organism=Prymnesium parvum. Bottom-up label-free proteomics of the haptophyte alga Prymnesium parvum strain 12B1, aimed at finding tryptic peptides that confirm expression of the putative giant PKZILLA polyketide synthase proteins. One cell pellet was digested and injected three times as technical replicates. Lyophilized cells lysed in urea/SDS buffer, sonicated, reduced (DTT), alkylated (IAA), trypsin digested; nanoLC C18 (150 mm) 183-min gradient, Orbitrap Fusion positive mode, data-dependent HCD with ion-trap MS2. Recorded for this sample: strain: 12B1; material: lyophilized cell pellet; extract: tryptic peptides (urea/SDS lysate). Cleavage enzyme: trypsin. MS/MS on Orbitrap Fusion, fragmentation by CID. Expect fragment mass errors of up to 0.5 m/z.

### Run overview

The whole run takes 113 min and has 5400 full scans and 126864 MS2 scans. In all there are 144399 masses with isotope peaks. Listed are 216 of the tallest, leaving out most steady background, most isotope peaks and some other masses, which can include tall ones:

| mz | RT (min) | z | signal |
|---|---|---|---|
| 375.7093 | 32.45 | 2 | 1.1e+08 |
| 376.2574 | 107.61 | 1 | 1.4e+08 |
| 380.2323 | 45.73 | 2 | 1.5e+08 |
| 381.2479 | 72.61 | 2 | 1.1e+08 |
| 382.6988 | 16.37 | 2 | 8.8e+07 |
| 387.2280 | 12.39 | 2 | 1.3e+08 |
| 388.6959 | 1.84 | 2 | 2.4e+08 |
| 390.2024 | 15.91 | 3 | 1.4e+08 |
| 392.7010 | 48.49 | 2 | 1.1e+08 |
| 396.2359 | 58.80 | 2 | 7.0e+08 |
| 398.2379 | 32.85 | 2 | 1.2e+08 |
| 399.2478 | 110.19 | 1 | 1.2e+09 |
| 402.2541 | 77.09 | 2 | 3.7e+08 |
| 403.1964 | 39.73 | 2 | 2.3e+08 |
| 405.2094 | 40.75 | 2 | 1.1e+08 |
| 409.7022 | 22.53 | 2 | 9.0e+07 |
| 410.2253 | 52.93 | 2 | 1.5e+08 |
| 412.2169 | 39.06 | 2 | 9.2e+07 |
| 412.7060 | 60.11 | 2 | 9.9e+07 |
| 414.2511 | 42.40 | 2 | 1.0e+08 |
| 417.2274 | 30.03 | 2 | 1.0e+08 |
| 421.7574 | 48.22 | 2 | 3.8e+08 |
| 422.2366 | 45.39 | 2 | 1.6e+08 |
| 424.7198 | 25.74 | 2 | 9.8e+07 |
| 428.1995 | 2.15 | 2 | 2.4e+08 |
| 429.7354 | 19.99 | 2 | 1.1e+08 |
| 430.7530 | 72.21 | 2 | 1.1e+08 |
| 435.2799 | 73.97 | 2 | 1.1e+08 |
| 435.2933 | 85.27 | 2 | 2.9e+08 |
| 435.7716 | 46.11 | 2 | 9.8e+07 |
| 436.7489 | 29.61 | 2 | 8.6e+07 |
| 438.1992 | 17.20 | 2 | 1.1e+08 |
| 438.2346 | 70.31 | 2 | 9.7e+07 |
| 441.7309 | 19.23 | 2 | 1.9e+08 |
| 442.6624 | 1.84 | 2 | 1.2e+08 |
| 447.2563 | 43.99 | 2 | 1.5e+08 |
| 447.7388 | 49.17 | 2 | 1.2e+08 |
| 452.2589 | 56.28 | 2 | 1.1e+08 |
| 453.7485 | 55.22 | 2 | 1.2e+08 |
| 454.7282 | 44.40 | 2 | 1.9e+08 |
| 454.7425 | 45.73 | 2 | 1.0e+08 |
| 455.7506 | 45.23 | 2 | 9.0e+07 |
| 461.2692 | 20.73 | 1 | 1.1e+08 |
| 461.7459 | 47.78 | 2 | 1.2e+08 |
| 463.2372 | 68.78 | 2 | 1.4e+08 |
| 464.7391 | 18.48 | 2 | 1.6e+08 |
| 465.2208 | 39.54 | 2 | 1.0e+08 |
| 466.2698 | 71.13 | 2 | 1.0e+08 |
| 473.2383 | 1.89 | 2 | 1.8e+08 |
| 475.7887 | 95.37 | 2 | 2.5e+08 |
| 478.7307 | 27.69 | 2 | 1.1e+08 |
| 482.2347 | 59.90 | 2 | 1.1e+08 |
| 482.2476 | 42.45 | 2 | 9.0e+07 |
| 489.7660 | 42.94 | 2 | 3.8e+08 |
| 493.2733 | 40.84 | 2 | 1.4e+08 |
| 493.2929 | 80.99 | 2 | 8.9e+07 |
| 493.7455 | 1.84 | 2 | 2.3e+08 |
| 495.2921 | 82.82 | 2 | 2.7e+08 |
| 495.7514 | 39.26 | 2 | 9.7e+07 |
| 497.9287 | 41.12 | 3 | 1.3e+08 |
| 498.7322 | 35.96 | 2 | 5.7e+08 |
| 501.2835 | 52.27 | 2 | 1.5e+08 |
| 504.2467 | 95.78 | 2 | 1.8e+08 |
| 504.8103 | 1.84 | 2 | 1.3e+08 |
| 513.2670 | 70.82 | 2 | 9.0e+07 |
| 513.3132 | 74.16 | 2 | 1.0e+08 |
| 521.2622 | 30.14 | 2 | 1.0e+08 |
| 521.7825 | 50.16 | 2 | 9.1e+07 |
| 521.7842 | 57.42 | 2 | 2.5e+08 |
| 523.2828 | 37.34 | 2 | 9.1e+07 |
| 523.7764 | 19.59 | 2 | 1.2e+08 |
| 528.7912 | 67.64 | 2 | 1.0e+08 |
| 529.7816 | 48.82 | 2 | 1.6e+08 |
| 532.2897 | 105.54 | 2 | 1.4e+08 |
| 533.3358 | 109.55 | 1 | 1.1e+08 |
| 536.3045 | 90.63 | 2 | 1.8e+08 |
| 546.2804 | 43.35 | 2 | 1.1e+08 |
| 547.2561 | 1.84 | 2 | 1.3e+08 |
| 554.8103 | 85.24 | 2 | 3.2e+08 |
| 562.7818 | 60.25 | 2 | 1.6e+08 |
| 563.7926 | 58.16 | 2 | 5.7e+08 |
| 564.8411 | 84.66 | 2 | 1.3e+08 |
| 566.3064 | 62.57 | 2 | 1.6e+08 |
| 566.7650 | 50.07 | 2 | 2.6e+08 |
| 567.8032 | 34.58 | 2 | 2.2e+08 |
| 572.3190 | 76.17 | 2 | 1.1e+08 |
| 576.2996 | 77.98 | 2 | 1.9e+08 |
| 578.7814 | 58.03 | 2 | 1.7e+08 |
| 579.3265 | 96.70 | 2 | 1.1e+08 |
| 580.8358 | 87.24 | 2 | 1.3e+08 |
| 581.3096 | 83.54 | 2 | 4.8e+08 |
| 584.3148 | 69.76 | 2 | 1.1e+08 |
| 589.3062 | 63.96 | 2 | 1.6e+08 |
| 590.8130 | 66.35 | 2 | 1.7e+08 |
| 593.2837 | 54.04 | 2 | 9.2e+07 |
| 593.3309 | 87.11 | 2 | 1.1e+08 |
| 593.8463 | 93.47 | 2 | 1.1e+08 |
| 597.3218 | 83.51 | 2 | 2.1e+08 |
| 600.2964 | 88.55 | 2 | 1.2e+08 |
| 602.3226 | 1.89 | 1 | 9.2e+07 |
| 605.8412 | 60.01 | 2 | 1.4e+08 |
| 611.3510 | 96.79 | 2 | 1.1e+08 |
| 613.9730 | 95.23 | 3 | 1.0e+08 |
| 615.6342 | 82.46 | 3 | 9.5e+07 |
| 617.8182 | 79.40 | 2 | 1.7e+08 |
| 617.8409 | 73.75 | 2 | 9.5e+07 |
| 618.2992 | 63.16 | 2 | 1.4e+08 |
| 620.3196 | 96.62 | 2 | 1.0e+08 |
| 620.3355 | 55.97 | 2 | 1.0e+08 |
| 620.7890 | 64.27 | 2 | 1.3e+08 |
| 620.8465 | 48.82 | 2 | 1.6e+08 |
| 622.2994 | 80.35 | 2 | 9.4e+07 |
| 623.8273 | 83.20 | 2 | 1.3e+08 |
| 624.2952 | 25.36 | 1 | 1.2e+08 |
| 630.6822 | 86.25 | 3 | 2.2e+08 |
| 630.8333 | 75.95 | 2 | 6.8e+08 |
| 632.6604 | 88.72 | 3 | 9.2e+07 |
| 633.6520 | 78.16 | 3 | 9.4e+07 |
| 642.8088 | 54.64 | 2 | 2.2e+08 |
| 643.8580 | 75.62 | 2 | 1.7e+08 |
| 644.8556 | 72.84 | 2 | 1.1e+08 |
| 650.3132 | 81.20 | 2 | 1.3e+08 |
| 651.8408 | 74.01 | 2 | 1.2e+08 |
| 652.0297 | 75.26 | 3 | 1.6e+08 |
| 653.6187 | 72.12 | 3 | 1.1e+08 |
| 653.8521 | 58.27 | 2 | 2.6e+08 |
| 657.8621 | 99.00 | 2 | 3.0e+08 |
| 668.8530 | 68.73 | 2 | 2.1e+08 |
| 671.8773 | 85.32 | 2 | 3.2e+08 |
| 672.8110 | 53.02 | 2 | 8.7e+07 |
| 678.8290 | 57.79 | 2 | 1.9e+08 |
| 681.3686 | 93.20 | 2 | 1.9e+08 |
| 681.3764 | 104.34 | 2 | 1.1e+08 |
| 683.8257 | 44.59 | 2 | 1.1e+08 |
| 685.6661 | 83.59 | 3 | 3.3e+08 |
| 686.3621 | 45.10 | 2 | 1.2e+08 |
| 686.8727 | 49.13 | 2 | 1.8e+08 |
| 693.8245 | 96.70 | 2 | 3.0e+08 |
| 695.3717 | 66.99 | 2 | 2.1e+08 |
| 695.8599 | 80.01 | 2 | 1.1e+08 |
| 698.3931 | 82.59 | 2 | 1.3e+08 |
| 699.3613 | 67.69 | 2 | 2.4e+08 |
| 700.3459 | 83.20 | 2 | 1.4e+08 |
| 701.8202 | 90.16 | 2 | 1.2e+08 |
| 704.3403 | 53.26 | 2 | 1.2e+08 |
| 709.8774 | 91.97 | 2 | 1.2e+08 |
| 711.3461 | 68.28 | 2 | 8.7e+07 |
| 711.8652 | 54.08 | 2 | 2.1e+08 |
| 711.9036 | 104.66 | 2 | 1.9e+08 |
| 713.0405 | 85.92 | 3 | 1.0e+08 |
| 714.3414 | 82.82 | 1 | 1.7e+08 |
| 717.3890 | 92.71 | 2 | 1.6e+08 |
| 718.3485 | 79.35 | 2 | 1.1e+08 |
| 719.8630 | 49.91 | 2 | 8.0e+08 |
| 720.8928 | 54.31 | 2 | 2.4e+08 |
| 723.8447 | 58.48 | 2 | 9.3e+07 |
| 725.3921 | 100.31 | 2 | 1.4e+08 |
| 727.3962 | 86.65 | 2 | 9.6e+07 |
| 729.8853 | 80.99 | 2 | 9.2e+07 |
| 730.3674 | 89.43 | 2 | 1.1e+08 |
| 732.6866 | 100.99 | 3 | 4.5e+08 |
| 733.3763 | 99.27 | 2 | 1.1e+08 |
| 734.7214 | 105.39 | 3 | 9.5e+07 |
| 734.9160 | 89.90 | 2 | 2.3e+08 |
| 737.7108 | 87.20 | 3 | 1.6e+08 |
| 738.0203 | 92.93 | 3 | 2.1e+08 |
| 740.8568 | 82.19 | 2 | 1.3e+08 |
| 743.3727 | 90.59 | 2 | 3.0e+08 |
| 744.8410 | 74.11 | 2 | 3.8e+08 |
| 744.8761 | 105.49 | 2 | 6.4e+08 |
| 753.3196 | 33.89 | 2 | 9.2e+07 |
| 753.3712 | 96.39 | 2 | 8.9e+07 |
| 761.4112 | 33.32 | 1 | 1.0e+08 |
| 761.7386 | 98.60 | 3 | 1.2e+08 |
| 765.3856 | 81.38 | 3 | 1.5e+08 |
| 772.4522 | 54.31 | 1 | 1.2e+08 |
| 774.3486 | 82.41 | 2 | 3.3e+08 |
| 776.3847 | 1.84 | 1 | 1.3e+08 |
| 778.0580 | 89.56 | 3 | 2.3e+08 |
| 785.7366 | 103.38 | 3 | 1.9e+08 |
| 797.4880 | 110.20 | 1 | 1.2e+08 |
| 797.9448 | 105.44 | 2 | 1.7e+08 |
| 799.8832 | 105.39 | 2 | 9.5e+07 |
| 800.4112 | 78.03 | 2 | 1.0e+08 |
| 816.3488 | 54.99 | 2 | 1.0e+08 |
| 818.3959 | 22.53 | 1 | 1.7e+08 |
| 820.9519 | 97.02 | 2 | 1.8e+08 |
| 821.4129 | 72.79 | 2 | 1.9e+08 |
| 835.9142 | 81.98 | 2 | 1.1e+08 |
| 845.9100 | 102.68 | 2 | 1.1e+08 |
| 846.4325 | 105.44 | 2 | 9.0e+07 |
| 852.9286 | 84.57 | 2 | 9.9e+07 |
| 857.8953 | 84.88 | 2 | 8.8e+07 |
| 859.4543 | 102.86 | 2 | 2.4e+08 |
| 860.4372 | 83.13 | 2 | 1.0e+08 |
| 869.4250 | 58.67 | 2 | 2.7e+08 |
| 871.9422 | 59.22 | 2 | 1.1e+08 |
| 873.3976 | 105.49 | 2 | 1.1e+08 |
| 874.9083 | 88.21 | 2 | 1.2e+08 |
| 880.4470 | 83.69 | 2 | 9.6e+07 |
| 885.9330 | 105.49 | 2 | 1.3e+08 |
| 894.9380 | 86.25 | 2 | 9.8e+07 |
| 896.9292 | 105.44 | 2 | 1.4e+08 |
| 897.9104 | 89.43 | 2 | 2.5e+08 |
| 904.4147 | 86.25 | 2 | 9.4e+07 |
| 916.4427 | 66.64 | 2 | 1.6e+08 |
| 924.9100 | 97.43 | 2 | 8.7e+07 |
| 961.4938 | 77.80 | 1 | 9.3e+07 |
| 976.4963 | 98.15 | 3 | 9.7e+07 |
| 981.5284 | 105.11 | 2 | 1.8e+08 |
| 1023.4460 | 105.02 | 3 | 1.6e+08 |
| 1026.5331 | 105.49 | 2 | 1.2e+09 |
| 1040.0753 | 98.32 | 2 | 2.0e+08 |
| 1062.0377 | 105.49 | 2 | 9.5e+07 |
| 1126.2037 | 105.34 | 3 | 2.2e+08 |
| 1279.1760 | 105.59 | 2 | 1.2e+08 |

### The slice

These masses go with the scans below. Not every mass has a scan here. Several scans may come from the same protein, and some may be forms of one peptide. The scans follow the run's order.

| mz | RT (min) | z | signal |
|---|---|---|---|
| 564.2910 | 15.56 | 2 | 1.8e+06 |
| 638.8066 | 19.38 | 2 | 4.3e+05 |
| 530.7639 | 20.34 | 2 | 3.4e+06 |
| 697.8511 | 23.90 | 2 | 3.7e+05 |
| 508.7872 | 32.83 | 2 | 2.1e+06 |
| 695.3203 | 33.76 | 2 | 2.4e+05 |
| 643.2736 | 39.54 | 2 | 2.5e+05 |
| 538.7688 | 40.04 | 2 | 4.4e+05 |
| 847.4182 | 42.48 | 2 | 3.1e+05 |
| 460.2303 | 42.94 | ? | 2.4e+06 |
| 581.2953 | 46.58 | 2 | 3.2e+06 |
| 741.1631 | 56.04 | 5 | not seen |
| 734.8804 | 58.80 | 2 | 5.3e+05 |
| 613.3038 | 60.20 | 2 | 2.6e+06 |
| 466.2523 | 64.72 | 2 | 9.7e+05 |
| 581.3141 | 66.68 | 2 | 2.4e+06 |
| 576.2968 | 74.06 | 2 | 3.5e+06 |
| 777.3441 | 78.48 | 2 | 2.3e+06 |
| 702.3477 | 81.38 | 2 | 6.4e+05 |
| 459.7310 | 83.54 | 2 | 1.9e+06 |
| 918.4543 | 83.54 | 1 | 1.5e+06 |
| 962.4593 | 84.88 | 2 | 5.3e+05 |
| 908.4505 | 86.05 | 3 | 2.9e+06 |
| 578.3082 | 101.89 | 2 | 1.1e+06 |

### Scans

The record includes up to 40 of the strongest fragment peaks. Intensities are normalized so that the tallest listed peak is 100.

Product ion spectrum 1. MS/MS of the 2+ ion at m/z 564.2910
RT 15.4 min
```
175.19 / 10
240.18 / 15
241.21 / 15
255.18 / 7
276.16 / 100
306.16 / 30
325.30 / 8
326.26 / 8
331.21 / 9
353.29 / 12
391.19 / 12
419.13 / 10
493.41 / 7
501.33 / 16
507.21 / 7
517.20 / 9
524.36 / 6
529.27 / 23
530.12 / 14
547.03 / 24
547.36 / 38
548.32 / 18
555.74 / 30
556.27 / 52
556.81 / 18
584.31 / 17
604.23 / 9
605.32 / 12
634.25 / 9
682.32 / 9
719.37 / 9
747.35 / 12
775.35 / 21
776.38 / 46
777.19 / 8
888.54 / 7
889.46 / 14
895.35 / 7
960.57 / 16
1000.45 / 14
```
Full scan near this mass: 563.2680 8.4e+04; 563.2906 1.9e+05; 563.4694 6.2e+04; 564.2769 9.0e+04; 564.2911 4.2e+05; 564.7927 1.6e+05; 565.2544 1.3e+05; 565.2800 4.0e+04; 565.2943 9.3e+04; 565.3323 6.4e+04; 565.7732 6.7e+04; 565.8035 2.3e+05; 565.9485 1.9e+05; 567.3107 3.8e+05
Interpreted peaks: precursor-NH3++ 556.27; y6 547.36; y6-H2O or y12++ 529.27; y9 775.35; y6 isotope 548.32; b3 240.18; b4 353.29; y7 604.23; a4 325.30; b6-NH3 507.21; y10 888.54; b6 524.36
Interpretation: APALGNGGGQASK
Chance of being right: 0.90
From: enoyl-[acyl-carrier-protein] reductase (AB1Y20_017248, A0AB34JLX0)

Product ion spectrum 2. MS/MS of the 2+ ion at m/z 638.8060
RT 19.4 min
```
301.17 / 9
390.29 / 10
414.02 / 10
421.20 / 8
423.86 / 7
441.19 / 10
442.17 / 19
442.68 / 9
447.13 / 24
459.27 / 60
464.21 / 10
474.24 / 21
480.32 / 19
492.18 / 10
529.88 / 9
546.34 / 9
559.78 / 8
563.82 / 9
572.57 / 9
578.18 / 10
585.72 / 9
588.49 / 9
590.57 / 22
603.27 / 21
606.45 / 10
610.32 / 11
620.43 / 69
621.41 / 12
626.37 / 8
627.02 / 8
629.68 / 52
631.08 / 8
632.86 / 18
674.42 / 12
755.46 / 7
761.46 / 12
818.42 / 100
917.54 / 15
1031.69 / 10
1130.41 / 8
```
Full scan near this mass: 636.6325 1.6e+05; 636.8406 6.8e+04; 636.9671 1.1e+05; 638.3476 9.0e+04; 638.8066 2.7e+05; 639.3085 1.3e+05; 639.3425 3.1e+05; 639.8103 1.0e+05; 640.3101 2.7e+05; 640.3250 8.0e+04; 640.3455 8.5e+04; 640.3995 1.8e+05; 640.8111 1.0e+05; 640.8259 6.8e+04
Interpreted peaks: y10 818.42; b5 459.27; precursor-H2O++ 629.68; b7 or y7 603.27; b5-NH3 442.17; y11 917.54; y9 761.46; y8 or b8 674.42; b5-H2O 441.19; y4 390.29; y12 1031.69; y6 546.34; y13++ 559.78; b14 1130.41
Interpretation: SASNVGSAGVGGDAK
Chance of being right: 0.99
From: Guanylate cyclase domain-containing protein (AB1Y20_006366, A0AB34J2G2)

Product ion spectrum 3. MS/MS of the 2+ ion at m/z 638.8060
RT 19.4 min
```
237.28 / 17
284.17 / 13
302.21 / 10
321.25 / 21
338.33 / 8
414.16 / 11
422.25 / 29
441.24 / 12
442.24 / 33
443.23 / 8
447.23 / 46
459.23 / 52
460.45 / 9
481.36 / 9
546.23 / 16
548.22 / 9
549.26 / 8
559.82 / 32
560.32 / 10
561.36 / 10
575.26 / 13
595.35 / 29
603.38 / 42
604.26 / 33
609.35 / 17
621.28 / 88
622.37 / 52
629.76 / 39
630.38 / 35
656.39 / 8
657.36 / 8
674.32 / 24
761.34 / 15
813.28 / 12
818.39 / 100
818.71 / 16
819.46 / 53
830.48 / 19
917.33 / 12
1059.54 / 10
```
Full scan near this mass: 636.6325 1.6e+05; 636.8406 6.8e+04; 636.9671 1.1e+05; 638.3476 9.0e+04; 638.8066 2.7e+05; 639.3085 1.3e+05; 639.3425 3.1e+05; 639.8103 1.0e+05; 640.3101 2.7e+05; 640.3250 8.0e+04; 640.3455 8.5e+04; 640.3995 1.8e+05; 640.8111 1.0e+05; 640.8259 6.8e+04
Same precursor as scan 2 and at about the same time. The peaks in common include scan 2's b5, y6, y9, y10 and y13++.
Interpreted peaks: y10 818.39; b5 459.23; y5 447.23; y7 603.38; precursor-H2O++ 629.76; b5-NH3 442.24; y13++ 559.82; y14++ 595.35; y8 or b8 674.32; b10 830.48; y6 546.23; y9 761.34; a7 575.26; b5-H2O 441.24; b13 1059.54; y7++ 302.21; y8-H2O or b8-H2O 656.39; b5-NH3 isotope 443.23
Interpretation: SASNVGSAGVGGDAK
Chance of being right: 0.99
From: Guanylate cyclase domain-containing protein (AB1Y20_006366, A0AB34J2G2)

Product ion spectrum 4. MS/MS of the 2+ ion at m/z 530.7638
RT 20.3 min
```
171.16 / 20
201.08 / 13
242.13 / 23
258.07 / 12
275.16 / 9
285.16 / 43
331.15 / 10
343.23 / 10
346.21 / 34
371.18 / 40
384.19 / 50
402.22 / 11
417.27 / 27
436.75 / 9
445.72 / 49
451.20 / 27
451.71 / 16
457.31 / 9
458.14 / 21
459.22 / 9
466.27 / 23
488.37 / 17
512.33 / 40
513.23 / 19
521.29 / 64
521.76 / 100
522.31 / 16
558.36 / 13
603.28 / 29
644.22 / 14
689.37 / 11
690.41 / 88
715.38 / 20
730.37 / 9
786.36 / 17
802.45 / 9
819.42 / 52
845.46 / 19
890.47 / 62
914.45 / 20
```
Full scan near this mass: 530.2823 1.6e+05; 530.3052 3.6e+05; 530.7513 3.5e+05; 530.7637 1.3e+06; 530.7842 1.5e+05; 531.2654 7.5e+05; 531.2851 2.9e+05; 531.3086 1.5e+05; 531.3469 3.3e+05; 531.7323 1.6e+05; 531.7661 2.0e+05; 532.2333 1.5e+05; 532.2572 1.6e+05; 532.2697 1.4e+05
Interpreted peaks: precursor-H2O++ 521.76; y7 690.41; y9 890.47; y8 819.42; y9++ 445.72; b4 371.18; y3 346.21; y6 603.28; y4 417.27; b3 242.13; b5 458.14; b2 171.16; b8 715.38; b10 914.45; y5 488.37; b9 786.36; b7 644.22; a4 343.23; y2 275.16
Interpretation: GLAESDAAAQK
Chance of being right: 0.99
From: Major facilitator superfamily (MFS) profile domain-containing protein (AB1Y20_004001, A0AB34J8P4)

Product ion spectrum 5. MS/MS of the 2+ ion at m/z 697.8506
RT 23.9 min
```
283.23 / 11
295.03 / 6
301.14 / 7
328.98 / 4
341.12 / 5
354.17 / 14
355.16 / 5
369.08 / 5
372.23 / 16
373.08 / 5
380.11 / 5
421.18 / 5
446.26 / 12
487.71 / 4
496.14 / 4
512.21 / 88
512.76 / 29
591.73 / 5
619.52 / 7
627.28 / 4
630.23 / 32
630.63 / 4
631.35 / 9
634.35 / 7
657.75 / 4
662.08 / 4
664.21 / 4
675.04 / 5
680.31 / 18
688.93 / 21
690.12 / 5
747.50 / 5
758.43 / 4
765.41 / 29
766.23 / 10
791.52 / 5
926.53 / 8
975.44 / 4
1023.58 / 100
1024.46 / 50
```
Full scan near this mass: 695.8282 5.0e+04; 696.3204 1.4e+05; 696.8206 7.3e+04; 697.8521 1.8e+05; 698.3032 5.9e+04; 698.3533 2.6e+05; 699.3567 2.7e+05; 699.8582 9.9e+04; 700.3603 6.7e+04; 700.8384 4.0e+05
Interpreted peaks: y10 1023.58; y10++ 512.21; y10 isotope 1024.46; y6 630.23; b9 765.41; precursor-H2O++ 688.93; b5 372.23; b5-H2O 354.17; y4 446.26; b4-H2O 283.23; b9 isotope 766.23; y9 926.53; b4 301.14; b5 isotope 373.08; b9-H2O 747.50; y7 758.43
Interpretation: AAASAPPAQPSPSSR
Chance of being right: 0.99
From: Uncharacterized protein (AB1Y20_009415, A0AB34K0N2)

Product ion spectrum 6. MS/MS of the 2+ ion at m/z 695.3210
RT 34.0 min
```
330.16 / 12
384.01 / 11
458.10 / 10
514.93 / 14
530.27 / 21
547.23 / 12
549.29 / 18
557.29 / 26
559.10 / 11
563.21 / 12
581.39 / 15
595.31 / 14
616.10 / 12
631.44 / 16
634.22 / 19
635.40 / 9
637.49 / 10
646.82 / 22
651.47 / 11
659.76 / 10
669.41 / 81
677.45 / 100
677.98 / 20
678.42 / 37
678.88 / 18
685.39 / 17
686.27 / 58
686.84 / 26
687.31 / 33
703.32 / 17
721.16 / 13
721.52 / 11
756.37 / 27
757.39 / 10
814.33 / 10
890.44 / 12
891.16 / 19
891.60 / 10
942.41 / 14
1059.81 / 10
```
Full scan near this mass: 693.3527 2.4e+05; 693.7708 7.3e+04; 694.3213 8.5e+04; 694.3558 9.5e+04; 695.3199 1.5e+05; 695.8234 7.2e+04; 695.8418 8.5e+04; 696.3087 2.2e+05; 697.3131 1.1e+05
Interpreted peaks: y6 669.41; precursor-H2O++ 686.27; y7 756.37; b7 634.22; b8-H2O 703.32; y9 942.41; b8 721.16; b6 563.21; y3-NH3 330.16; y7 isotope 757.39; b7 isotope 635.40
Interpretation: SSAAMDASPPQATR
Chance of being right: 0.90
From: Nocturnin (AB1Y20_011917, A0AB34IPP4)

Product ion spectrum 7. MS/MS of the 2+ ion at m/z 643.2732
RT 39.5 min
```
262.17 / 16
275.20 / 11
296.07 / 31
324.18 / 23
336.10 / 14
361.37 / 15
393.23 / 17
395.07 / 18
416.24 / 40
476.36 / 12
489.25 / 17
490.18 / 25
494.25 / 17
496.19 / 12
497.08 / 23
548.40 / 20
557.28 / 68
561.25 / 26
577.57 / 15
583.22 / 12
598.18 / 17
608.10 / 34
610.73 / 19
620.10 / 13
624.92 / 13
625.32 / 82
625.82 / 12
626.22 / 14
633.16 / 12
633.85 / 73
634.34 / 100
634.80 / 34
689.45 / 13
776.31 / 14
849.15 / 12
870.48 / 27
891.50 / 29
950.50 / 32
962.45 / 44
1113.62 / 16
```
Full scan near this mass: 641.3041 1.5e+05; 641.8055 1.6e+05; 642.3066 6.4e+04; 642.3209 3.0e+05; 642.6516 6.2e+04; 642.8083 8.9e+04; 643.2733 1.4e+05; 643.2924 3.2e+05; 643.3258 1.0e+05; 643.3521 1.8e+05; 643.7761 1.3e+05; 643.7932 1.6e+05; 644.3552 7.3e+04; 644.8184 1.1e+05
Interpreted peaks: precursor-H2O++ 634.34; y9 962.45; a2 296.07; y8 891.50; b2 324.18; b3 395.07; y4 489.25; y7 776.31; y6 689.45
Interpretation: C[Carbamidomethyl]YADSSLDAQR
Chance of being right: 0.99
From: Nucleotide-diphospho-sugar transferase domain-containing protein (AB1Y20_020193, A0AB34JSU5)

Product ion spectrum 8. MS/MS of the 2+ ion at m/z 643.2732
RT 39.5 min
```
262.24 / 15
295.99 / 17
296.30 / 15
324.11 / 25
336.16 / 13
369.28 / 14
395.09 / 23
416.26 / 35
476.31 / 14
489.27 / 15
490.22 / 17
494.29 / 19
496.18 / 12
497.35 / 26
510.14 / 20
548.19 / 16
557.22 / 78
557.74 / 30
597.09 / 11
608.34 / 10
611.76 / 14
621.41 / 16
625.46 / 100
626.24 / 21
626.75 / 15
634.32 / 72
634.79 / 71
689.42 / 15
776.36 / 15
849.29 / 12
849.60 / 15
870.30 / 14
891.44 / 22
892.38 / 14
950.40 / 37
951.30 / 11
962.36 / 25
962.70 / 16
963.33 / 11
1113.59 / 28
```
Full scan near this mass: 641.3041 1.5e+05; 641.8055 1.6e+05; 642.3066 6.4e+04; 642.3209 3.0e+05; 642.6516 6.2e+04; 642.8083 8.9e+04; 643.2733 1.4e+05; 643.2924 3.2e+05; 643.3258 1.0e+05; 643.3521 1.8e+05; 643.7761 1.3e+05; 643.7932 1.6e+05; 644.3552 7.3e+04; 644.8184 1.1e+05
The same precursor as scan 7 and at about the same time. The peaks in common include scan 7's b2, b3, y4, y6, y7, y8 and y9.
Interpreted peaks: precursor-H2O++ 634.32; b2 324.11; y9 962.36; b3 395.09; y8 891.44; b4 510.14; y6 689.42; y4 489.27; y7 776.36; y8 isotope 892.38; b5 597.09
Interpretation: C[Carbamidomethyl]YADSSLDAQR
Chance of being right: 0.99
From: Nucleotide-diphospho-sugar transferase domain-containing protein (AB1Y20_020193, A0AB34JSU5)

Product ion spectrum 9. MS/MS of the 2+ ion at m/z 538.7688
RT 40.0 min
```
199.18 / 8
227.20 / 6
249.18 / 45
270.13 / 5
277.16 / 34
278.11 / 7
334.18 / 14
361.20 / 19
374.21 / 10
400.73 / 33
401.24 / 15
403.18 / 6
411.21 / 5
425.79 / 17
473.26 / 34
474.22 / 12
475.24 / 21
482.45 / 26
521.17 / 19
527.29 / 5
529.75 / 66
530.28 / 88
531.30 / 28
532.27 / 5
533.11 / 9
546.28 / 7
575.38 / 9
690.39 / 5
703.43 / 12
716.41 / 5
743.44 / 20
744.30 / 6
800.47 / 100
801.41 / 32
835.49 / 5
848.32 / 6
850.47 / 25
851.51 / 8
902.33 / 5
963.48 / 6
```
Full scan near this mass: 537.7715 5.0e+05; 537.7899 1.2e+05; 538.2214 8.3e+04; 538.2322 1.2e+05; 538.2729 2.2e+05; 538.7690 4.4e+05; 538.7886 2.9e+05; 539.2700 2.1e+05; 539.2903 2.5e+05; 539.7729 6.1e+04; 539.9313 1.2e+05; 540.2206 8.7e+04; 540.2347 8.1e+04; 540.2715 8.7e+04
Interpreted peaks: y8 800.47; precursor-H2O++ 529.75; a2 249.18; y9-H2O++ 473.26; b2 277.16; y8++ 400.73; y8 isotope 801.41; y5 531.30; y9++ 482.45; y7 743.44; b3 334.18; b5 546.28; a4 403.18; y9 963.48; b9 902.33; a7 716.41; y5 isotope 532.27
Interpretation: IYGPDPTTGR
Chance of being right: 0.99
From: cysteine desulfurase (AB1Y20_012386, A0AB34IPJ2)

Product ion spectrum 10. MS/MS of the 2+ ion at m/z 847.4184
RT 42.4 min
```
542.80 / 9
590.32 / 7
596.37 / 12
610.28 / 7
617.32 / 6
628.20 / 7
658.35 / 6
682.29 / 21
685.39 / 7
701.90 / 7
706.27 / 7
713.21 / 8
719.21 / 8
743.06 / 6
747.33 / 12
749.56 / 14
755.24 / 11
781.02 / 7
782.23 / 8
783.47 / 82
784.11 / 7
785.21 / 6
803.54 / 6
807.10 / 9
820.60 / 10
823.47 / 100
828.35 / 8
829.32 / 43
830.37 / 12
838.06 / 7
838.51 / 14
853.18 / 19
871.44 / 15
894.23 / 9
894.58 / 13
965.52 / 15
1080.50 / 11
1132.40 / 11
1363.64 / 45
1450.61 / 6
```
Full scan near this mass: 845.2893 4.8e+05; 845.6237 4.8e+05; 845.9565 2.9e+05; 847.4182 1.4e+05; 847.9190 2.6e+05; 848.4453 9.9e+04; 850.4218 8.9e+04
Interpreted peaks: y9 823.47; y15 1363.64; y15++ 682.29; y11 965.52; b10 871.44; precursor-H2O++ 838.51; y10 894.58; b7-H2O 596.37; y12 1080.50; b9-H2O 782.23; b17 1450.61
Interpretation: SAATPADDAAPPAAATAPK
Chance of being right: 0.90
From: Uncharacterized protein (AB1Y20_009415, A0AB34K0N2)

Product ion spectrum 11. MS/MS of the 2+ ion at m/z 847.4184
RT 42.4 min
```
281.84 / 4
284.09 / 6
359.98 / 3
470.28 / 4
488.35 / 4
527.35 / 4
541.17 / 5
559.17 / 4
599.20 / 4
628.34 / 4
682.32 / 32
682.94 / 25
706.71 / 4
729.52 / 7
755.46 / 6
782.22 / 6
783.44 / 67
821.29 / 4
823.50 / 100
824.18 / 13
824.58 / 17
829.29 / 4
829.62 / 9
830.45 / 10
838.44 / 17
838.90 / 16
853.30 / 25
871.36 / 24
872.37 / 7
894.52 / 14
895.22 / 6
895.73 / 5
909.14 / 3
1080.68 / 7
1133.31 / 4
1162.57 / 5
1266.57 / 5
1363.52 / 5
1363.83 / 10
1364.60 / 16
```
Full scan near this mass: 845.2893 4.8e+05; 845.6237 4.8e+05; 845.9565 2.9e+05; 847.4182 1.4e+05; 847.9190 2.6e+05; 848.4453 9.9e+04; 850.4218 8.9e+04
The same precursor as scan 10 and at about the same time. The peaks in common include that scan's b10, y9, y10, y12, y15 and y15++.
Interpreted peaks: y9 823.50; y15++ 682.32; b10-H2O 853.30; b10 871.36; precursor-H2O++ 838.44; y10 894.52; y15 1363.83; y12 1080.68; b8 729.52; b10 isotope 872.37; b9-H2O 782.22; y14 1266.57; y5-NH3 470.28
Interpretation: SAATPADDAAPPAAATAPK
Chance of being right: 0.90
From: Uncharacterized protein (AB1Y20_009415, A0AB34K0N2)

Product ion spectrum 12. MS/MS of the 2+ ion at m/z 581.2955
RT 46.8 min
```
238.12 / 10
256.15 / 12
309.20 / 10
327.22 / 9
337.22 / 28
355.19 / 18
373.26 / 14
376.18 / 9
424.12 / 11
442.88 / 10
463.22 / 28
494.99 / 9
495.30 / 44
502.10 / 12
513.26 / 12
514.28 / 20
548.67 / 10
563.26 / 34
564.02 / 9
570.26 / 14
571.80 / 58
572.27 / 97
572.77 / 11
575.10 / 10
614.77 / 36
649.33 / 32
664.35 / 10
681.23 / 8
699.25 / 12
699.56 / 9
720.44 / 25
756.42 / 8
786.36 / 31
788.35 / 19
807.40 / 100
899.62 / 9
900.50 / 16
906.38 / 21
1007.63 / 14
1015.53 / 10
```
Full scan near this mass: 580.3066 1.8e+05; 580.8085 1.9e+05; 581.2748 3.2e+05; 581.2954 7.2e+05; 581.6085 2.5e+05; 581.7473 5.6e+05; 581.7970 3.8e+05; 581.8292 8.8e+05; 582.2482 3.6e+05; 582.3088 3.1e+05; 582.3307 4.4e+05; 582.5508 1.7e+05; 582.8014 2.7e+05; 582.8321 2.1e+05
Interpreted peaks: y7 807.40; precursor-H2O++ 572.27; b6-H2O 495.30; y5 649.33; b8 786.36; b4-H2O 337.22; y4 463.22; y6 720.44; y8 906.38; b4 355.19; y9 1007.63; b7 699.25; b6 513.26; b3 256.15; b5-H2O 424.12; b10 1015.53; b3-H2O 238.12; a4 327.22; y3 376.18
Interpretation: GPTVSAWSQTK
Chance of being right: 0.99
From: GBF-interacting protein 1 N-terminal domain-containing protein (AB1Y20_016601, A0AB34IE86)

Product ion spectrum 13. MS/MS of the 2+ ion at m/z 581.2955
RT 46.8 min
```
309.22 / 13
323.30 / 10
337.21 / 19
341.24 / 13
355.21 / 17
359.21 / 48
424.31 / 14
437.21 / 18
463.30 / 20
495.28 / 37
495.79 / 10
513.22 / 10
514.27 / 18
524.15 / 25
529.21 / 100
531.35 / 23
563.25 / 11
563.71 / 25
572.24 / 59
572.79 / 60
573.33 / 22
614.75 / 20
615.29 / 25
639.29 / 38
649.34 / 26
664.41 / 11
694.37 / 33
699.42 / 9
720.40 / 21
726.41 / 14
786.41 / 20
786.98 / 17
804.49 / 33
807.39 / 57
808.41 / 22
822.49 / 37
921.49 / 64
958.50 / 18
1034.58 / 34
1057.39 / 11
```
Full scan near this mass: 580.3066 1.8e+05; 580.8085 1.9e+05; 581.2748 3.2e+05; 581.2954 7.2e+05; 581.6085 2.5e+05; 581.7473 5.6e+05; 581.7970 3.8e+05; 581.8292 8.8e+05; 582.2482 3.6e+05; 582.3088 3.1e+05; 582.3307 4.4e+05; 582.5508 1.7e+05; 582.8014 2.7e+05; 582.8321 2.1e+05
The same precursor as scan 12 and at about the same time. Recurring here: scan 12's b4, b6, b7, b8, y4, y5, y6 and y7.
Interpreted peaks: precursor-H2O++ 572.79; y7 807.39; y3-NH3 359.21; b6-H2O or y9-H2O++ 495.28; y5 649.34; y7 isotope 808.41; y6 720.40; b8 786.41; y4 463.30; b4-H2O 337.21; b4 355.21; b5-H2O 424.31; b6 513.22; b7 699.42
Interpretation: GPTVSAWSQTK
Chance of being right: 0.99
From: GBF-interacting protein 1 N-terminal domain-containing protein (AB1Y20_016601, A0AB34IE86)

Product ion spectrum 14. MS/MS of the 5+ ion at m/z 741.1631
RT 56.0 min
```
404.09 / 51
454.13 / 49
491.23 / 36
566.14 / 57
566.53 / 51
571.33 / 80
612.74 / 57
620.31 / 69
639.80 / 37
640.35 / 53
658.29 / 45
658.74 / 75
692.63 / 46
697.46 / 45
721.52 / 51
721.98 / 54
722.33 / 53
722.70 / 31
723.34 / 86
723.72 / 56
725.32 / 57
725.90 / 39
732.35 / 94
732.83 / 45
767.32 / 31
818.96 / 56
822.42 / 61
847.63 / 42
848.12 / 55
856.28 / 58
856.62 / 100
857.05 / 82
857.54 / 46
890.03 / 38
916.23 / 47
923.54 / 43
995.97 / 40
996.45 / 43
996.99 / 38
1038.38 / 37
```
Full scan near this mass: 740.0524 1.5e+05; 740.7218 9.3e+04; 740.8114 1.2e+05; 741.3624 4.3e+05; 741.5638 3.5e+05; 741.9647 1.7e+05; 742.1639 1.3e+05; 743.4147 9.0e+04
Interpreted peaks: b16++ 856.62; y6 620.31; y8 822.42; b13++ 721.98; y4 404.09; y7 721.52; y9 923.54; y19++ 996.45; y10 1038.38; y5 491.23
Interpretation: EERPVHKPTPAAEPATPANGTTPQWDTTTESSAVK
Chance of being right: 0.90
From: GBF-interacting protein 1 N-terminal domain-containing protein (AB1Y20_016601, A0AB34IE86)

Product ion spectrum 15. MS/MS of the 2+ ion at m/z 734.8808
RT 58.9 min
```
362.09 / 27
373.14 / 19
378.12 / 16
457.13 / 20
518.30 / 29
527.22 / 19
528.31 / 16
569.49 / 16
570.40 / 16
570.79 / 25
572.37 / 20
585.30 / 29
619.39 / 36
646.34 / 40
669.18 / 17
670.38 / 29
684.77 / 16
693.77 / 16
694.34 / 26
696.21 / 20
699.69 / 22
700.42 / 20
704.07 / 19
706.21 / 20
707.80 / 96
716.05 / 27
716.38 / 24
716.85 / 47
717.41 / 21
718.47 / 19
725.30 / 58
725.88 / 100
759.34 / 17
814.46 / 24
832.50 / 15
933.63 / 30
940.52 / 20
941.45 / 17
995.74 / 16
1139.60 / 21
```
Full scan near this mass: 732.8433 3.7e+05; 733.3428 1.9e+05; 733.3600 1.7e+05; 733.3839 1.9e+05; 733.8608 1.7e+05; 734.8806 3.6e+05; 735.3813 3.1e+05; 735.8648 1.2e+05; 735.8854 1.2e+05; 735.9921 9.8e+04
Interpreted peaks: precursor-H2O++ 725.88; y7 646.34; b6-H2O 619.39; y10 933.63; y5 or b5-H2O 518.30; y3 362.09; y8-NH3 716.38; y9-H2O 814.46; y6-NH3 572.37; b4 373.14; y9 832.50
Interpretation: STLAYTVSGAGVSQK
Chance of being right: 0.90
From: Nucleotide-diphospho-sugar transferase domain-containing protein (AB1Y20_020193, A0AB34JSU5)

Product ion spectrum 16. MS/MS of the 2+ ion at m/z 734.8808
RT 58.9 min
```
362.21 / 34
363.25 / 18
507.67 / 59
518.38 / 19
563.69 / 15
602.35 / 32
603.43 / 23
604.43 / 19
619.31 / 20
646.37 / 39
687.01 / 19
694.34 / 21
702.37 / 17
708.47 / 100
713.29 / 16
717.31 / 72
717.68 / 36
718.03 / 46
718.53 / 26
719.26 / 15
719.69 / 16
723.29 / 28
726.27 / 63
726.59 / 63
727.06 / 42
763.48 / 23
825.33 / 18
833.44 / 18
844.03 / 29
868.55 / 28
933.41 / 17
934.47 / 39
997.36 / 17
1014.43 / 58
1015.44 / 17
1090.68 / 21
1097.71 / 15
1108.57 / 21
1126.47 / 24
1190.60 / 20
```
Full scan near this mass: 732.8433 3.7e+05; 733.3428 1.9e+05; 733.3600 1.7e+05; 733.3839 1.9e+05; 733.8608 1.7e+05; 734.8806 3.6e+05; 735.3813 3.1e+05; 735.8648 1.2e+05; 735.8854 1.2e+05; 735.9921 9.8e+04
The same precursor as scan 15 and at about the same time. Shared peaks include scan 15's y3, y7 and y10.
Interpreted peaks: precursor-H2O++ 726.27; y7 646.37; y3 362.21; b6-H2O 619.31; y5 518.38; y10 933.41
Interpretation: STLAYTVSGAGVSQK
Chance of being right: 0.90
From: Nucleotide-diphospho-sugar transferase domain-containing protein (AB1Y20_020193, A0AB34JSU5)

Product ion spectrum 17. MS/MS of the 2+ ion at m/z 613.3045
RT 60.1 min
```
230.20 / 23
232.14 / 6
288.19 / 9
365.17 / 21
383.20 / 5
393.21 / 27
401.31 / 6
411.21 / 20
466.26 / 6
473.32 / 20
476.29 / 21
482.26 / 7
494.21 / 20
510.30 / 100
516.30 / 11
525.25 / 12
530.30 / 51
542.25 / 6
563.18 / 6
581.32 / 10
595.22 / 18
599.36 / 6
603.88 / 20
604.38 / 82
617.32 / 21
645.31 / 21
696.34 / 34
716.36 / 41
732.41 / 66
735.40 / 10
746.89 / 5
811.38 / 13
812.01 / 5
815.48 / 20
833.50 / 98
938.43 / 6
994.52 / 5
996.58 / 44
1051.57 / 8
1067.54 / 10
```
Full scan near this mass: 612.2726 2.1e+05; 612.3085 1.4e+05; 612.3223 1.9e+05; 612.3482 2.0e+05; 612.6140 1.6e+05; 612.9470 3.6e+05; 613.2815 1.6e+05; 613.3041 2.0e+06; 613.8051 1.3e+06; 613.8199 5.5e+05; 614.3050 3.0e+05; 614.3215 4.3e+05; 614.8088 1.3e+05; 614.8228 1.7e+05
Interpreted peaks: y7 833.50; precursor-H2O++ 604.38; y6 732.41; y8 996.58; b4 393.21; b3 230.20; b5-H2O 476.29; y5 645.31; a4 365.17; b5 494.21; y7-H2O 815.48; y9-H2O++ 525.25; y4 516.30; y9 1067.54; b6 581.32; y2 288.19; b10 1051.57; y3 401.31; b9 938.43; b6-H2O 563.18; a5 466.26; y3-H2O 383.20
Interpretation: TGAYTSEDLIR
Chance of being right: 0.99
From: enoyl-[acyl-carrier-protein] reductase (AB1Y20_017248, A0AB34JLX0)

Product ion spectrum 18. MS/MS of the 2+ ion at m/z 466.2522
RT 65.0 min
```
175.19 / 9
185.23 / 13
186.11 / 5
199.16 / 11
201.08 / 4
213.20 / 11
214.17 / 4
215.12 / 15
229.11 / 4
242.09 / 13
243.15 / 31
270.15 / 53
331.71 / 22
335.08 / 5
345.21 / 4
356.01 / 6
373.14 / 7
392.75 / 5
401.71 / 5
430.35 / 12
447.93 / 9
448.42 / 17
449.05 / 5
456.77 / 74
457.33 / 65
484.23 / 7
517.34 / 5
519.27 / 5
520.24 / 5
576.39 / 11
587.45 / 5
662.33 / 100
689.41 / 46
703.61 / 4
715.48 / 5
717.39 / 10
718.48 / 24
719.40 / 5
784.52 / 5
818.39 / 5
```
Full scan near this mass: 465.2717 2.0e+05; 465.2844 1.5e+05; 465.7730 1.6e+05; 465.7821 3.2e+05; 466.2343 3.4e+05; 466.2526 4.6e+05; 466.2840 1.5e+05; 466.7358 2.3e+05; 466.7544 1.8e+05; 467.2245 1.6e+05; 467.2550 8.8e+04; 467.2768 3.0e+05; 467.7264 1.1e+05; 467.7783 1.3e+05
Interpreted peaks: precursor-H2O++ 456.77; y5 689.41; b2 243.15; y3 448.42; a2 215.12; y3-H2O 430.35; y4 576.39; y1 175.19; b4 484.23; y6 818.39; y2 335.08; y5++ 345.21
Interpretation: LELQLC[Carbamidomethyl]R
Chance of being right: 0.99
From: Uncharacterized protein (AB1Y20_009415, A0AB34K0N2)

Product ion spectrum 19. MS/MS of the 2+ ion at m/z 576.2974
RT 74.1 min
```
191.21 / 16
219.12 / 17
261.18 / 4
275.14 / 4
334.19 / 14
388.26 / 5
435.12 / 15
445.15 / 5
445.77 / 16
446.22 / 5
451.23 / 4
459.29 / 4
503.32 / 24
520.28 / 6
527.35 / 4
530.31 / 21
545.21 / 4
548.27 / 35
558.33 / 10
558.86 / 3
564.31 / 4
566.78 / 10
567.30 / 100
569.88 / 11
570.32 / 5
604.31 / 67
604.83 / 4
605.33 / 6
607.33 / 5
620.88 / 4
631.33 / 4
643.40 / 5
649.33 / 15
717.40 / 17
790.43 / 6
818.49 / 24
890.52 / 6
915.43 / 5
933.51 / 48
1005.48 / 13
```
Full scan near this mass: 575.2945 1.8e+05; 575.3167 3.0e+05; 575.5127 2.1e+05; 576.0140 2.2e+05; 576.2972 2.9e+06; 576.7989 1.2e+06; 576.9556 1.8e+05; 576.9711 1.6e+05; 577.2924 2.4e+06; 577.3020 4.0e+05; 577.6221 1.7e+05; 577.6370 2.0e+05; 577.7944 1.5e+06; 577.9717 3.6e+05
Interpreted peaks: precursor-H2O++ 567.30; y5 604.31; y8 933.51; b5 548.27; y7 818.49; y4 503.32; b5-H2O 530.31; y6 717.40; b2 219.12; a2 191.21; b4 435.12; b6 649.33; b3 334.19; b9 1005.48; a5 520.28; y8-H2O 915.43; y3 388.26; b6-H2O 631.33; y2 275.14
Interpretation: AFDTLTDLQK
Chance of being right: 0.99
From: enoyl-[acyl-carrier-protein] reductase (AB1Y20_017248, A0AB34JLX0)

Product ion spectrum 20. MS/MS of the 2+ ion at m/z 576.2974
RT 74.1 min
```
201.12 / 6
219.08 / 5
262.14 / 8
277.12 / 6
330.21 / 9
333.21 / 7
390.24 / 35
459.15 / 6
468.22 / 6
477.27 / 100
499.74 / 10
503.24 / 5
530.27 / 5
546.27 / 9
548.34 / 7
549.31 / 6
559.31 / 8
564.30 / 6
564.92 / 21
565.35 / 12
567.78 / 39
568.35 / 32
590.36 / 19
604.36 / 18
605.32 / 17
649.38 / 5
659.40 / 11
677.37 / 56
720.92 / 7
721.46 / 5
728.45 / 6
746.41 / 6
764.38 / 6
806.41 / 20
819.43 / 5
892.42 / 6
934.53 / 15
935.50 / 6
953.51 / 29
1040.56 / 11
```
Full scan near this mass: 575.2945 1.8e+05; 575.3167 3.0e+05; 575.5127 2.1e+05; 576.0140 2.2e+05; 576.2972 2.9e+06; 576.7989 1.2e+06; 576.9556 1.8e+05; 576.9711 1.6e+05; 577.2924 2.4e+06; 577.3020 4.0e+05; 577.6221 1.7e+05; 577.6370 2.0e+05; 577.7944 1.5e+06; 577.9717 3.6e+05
The same precursor as scan 19 and at about the same time. Recurring here: scan 19's b2, b5, b6, y4 and y5.
Interpreted peaks: precursor-H2O++ 567.78; y5 604.36; b5 548.34; b7 764.38; b7-H2O 746.41; b2-H2O 201.12; b2 219.08; b5-H2O 530.27; b6 649.38; y4 503.24
Interpretation: AFDTLTDLQK
Chance of being right: 0.90
From: enoyl-[acyl-carrier-protein] reductase (AB1Y20_017248, A0AB34JLX0)

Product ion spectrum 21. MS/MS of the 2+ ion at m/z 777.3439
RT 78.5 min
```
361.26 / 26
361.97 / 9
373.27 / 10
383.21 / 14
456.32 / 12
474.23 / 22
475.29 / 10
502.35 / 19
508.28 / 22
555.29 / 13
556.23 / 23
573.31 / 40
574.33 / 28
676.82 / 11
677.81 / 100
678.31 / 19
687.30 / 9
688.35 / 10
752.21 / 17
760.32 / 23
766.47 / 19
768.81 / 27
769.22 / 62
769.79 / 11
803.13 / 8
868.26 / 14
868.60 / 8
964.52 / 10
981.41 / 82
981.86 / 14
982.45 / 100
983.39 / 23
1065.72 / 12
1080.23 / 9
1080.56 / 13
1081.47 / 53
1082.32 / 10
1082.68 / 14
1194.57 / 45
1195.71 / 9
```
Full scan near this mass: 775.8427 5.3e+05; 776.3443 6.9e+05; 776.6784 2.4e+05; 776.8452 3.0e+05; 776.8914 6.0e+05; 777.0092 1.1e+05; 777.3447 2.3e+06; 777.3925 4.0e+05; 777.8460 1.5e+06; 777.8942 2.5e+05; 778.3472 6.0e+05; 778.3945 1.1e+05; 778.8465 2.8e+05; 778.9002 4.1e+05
Interpreted peaks: y8 981.41; precursor-NH3++ 769.22; b5 573.31; b3 361.26; b4 474.23; y4 508.28; y6 752.21; b5-H2O 555.29; y9 1080.56; b4-H2O 456.32; b4 isotope 475.29; b6 687.30
Interpretation: SIC[Carbamidomethyl]LVNDDEGFER
Chance of being right: 0.99
From: enoyl-[acyl-carrier-protein] reductase (AB1Y20_017248, A0AB34JLX0)

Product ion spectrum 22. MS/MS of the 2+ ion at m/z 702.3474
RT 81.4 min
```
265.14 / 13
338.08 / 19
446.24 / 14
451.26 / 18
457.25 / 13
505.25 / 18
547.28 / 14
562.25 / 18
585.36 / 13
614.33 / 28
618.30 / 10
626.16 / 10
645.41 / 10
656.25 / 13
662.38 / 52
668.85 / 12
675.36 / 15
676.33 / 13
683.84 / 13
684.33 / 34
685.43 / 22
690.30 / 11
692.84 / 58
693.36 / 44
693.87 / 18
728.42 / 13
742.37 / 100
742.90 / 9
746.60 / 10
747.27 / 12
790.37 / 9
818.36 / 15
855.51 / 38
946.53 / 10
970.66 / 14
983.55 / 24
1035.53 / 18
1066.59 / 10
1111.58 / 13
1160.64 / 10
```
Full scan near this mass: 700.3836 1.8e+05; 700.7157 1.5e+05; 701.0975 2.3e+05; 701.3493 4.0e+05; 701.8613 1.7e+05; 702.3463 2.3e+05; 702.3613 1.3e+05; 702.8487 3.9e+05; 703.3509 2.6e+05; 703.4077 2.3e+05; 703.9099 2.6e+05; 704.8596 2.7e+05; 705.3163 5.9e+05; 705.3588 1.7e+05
Interpreted peaks: y6 742.37; b5 662.38; precursor-H2O++ 693.36; y7 855.51; y4 614.33; y8 983.55; y2 338.08; y3 451.26; a2 265.14; y9 1111.58; b9 1066.59; b7 790.37
Interpretation: YEQQLGAYLYR
Chance of being right: 0.99
From: cysteine desulfurase (AB1Y20_012386, A0AB34IPJ2)

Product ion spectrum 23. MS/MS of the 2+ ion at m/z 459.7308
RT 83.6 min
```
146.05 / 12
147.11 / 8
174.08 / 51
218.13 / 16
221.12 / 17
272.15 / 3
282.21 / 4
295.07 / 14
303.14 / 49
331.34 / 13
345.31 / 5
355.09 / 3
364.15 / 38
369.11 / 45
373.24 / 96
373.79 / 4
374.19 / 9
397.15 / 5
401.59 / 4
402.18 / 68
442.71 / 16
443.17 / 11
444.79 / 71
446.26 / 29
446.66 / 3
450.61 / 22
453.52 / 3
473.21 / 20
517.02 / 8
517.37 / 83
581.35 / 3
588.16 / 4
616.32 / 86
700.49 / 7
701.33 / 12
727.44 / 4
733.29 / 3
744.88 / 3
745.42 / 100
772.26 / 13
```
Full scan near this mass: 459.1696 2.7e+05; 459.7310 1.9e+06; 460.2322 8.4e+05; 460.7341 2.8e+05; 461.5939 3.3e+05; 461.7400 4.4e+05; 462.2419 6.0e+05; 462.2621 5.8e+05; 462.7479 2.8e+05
Interpreted peaks: y7 745.42; y7++ 373.24; y6 616.32; y5 517.37; b3 402.18; b1 174.08; b2 303.14; y4 446.26; precursor-H2O++ 450.61; b4 473.21; y2 218.13; b7 772.26; y3 331.34; b6 701.33; a1 146.05; y1 147.11; b5 588.16; y7-H2O 727.44
Interpretation: [Acetyl]-MEVADIAK
Chance of being right: 0.99
From: GBF-interacting protein 1 N-terminal domain-containing protein (AB1Y20_016601, A0AB34IE86)

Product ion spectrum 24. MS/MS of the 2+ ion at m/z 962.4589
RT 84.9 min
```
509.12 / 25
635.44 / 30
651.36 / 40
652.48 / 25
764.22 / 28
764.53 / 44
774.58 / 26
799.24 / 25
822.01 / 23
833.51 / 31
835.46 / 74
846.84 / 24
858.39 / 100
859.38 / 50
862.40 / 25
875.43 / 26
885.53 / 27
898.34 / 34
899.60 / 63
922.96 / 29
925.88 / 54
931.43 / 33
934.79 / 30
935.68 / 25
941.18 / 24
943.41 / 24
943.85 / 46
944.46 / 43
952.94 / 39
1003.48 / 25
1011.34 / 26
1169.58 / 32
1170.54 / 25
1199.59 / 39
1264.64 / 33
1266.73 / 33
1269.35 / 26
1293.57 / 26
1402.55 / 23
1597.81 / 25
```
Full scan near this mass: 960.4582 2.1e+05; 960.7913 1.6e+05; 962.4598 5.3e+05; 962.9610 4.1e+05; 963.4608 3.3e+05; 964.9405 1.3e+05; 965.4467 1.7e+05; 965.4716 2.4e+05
Interpreted peaks: y7 835.46; y6 764.53; y5 651.36; b8 833.51; y12 1293.57; y16++ 862.40; b9-H2O 943.41
Interpretation: LSLSTESDQGAALDELM[Oxidation]K
Chance of being right: 0.90
From: Major facilitator superfamily (MFS) profile domain-containing protein (AB1Y20_004001, A0AB34J8P4)

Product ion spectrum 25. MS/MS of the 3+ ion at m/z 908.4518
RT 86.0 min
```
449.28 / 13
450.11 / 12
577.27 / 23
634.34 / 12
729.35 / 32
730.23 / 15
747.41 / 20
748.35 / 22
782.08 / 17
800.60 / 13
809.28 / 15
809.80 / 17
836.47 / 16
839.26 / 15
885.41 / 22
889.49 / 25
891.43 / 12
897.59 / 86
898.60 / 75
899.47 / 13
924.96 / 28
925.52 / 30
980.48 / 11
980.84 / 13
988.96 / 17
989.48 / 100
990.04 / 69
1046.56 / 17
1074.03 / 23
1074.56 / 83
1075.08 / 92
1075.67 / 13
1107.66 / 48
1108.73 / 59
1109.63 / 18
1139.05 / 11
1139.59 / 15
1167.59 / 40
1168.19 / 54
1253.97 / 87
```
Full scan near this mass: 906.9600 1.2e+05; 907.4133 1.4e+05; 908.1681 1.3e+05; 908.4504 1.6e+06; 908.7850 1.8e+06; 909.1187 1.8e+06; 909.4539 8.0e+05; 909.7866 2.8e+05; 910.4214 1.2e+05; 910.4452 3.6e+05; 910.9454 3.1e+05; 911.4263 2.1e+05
Interpreted peaks: y19++ 989.48; y9 897.59; y21++ 1074.56; y11 1107.66; y23++ 1167.59; b8-H2O 729.35; y18++ 924.96; b6 577.27; b8 747.41; b8-H2O isotope 730.23; b16++ 809.28; y9++ 449.28; y8 800.60; b7 634.34; y22++ 1139.05
Interpretation: AFGDGEGIEATDSTHQPLPPLTATAVK
Chance of being right: 0.90
From: enoyl-[acyl-carrier-protein] reductase (AB1Y20_017248, A0AB34JLX0)

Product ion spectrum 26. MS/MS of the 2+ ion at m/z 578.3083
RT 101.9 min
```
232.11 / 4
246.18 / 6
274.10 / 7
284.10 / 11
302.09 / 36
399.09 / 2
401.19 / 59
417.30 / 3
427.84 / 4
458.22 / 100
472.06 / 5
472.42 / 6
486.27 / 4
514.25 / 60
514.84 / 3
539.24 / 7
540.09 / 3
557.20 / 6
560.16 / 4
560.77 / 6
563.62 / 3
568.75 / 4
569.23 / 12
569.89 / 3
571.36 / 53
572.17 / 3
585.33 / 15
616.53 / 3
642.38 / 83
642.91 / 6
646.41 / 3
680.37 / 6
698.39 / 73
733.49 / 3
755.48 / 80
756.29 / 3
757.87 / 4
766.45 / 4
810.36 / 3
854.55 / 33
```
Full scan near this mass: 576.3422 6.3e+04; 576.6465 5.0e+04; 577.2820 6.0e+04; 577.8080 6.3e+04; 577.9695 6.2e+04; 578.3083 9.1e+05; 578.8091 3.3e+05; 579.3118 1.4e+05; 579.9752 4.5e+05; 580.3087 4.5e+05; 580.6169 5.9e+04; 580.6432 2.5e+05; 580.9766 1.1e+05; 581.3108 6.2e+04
Interpreted peaks: y4 458.22; y6 642.38; y7 755.48; b6 698.39; b4 514.25; b3 401.19; y5 571.36; b2 302.09; y8 854.55; b5 585.33; precursor-H2O++ 569.23; b2-H2O 284.10; a2 274.10; b6-H2O 680.37; y2 246.18; y8++ 427.84; a4 486.27; y5 isotope 572.17; y7 isotope 756.29
Interpretation: DWVIALPDAR
Chance of being right: 0.99
From: enoyl-[acyl-carrier-protein] reductase (AB1Y20_017248, A0AB34JLX0)

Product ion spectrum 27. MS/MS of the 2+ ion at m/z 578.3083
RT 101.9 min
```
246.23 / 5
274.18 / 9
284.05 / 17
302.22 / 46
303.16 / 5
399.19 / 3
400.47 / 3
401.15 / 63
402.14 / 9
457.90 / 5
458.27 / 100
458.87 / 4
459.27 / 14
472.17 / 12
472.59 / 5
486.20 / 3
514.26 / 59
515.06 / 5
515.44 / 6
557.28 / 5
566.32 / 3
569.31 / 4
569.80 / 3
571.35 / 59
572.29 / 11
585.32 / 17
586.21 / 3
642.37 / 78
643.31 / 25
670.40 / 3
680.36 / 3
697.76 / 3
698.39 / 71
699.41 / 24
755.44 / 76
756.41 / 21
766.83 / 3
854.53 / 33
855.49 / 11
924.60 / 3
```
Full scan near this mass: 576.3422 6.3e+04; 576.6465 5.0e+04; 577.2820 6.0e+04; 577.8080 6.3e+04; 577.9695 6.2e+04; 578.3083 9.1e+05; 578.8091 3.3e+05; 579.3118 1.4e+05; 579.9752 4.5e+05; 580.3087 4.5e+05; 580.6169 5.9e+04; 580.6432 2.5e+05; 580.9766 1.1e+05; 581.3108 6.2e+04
The same precursor as scan 26 and at about the same time. Recurring here: that scan's b5, b6, y2, y4, y5, y6, y7 and y8.
Interpreted peaks: y4 458.27; y6 642.37; y7 755.44; b6 698.39; b3 401.15; y5 571.35; b4 514.26; b2 302.22; y8 854.53; y6 isotope 643.31; b6 isotope 699.41; y7 isotope 756.41; b5 585.32; b2-H2O 284.05; y5 isotope 572.29; y8 isotope 855.49; a2 274.18; b3 isotope 402.14; a5 557.28; y2 246.23; precursor-H2O++ 569.31; b5 isotope 586.21; b6-H2O 680.36; a6 670.40; a4 486.20
Interpretation: DWVIALPDAR
Chance of being right: 0.99
From: enoyl-[acyl-carrier-protein] reductase (AB1Y20_017248, A0AB34JLX0)

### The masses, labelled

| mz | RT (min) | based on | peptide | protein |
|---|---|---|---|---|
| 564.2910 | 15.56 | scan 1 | APALGNGGGQASK | enoyl-[acyl-carrier-protein] reductase (A0AB34JLX0) |
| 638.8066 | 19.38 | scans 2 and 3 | SASNVGSAGVGGDAK | Guanylate cyclase domain-containing protein (A0AB34J2G2) |
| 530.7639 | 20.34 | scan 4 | GLAESDAAAQK | Major facilitator superfamily (MFS) profile domain-containing protein (A0AB34J8P4) |
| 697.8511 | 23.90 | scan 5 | AAASAPPAQPSPSSR | Uncharacterized protein (A0AB34K0N2) |
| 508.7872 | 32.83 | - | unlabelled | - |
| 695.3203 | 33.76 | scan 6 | SSAAMDASPPQATR | Nocturnin (A0AB34IPP4) |
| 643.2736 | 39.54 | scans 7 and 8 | C[Carbamidomethyl]YADSSLDAQR | Nucleotide-diphospho-sugar transferase domain-containing protein (A0AB34JSU5) |
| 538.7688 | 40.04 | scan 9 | IYGPDPTTGR | cysteine desulfurase (A0AB34IPJ2) |
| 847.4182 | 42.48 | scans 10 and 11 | SAATPADDAAPPAAATAPK | Uncharacterized protein (A0AB34K0N2) |
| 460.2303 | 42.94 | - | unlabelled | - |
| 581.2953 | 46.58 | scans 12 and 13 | GPTVSAWSQTK | GBF-interacting protein 1 N-terminal domain-containing protein (A0AB34IE86) |
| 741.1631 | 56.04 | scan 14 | EERPVHKPTPAAEPATPANGTTPQWDTTTESSAVK | GBF-interacting protein 1 N-terminal domain-containing protein (A0AB34IE86) |
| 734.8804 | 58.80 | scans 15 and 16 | STLAYTVSGAGVSQK | Nucleotide-diphospho-sugar transferase domain-containing protein (A0AB34JSU5) |
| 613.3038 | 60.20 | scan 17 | TGAYTSEDLIR | enoyl-[acyl-carrier-protein] reductase (A0AB34JLX0) |
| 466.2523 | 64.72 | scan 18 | LELQLC[Carbamidomethyl]R | Uncharacterized protein (A0AB34K0N2) |
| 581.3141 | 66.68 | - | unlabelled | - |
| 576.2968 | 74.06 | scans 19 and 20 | AFDTLTDLQK | enoyl-[acyl-carrier-protein] reductase (A0AB34JLX0) |
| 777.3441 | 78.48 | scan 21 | SIC[Carbamidomethyl]LVNDDEGFER | enoyl-[acyl-carrier-protein] reductase (A0AB34JLX0) |
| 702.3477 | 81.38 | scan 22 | YEQQLGAYLYR | cysteine desulfurase (A0AB34IPJ2) |
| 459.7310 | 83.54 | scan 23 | [Acetyl]-MEVADIAK | GBF-interacting protein 1 N-terminal domain-containing protein (A0AB34IE86) |
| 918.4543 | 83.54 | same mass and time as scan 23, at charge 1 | [Acetyl]-MEVADIAK | GBF-interacting protein 1 N-terminal domain-containing protein (A0AB34IE86) |
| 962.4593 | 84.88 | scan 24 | LSLSTESDQGAALDELM[Oxidation]K | Major facilitator superfamily (MFS) profile domain-containing protein (A0AB34J8P4) |
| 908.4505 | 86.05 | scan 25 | AFGDGEGIEATDSTHQPLPPLTATAVK | enoyl-[acyl-carrier-protein] reductase (A0AB34JLX0) |
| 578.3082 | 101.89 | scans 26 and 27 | DWVIALPDAR | enoyl-[acyl-carrier-protein] reductase (A0AB34JLX0) |

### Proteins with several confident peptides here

- Scans 1, 17, 19, 20, 21, 25, 26 and 27: 6 peptides of enoyl-[acyl-carrier-protein] reductase (AB1Y20_017248, A0AB34JLX0). These scans cover residues 49-58, 150-160, 164-190, 310-319, 399-411 and 604-616 of its 687 residues.
- Scans 4 and 24: 2 peptides of Major facilitator superfamily (MFS) profile domain-containing protein (AB1Y20_004001, A0AB34J8P4). These scans cover residues 414-442 of its 504 residues.
- Scans 5, 10, 11 and 18: 3 peptides of Uncharacterized protein (AB1Y20_009415, A0AB34K0N2). These scans cover residues 31-49, 108-122 and 313-319 of its 615 residues.
- Scans 7, 8, 15 and 16: 2 peptides of Nucleotide-diphospho-sugar transferase domain-containing protein (AB1Y20_020193, A0AB34JSU5). These scans cover residues 44-54 and 83-97 of its 412 residues.
- Scans 9 and 22: 2 peptides of cysteine desulfurase (AB1Y20_012386, A0AB34IPJ2). These scans cover residues 324-334 and 344-353 of its 433 residues.
- Scans 12, 13, 14 and 23: 3 peptides of GBF-interacting protein 1 N-terminal domain-containing protein (AB1Y20_016601, A0AB34IE86). These scans cover residues 1-8, 135-169 and 177-187 of its 768 residues.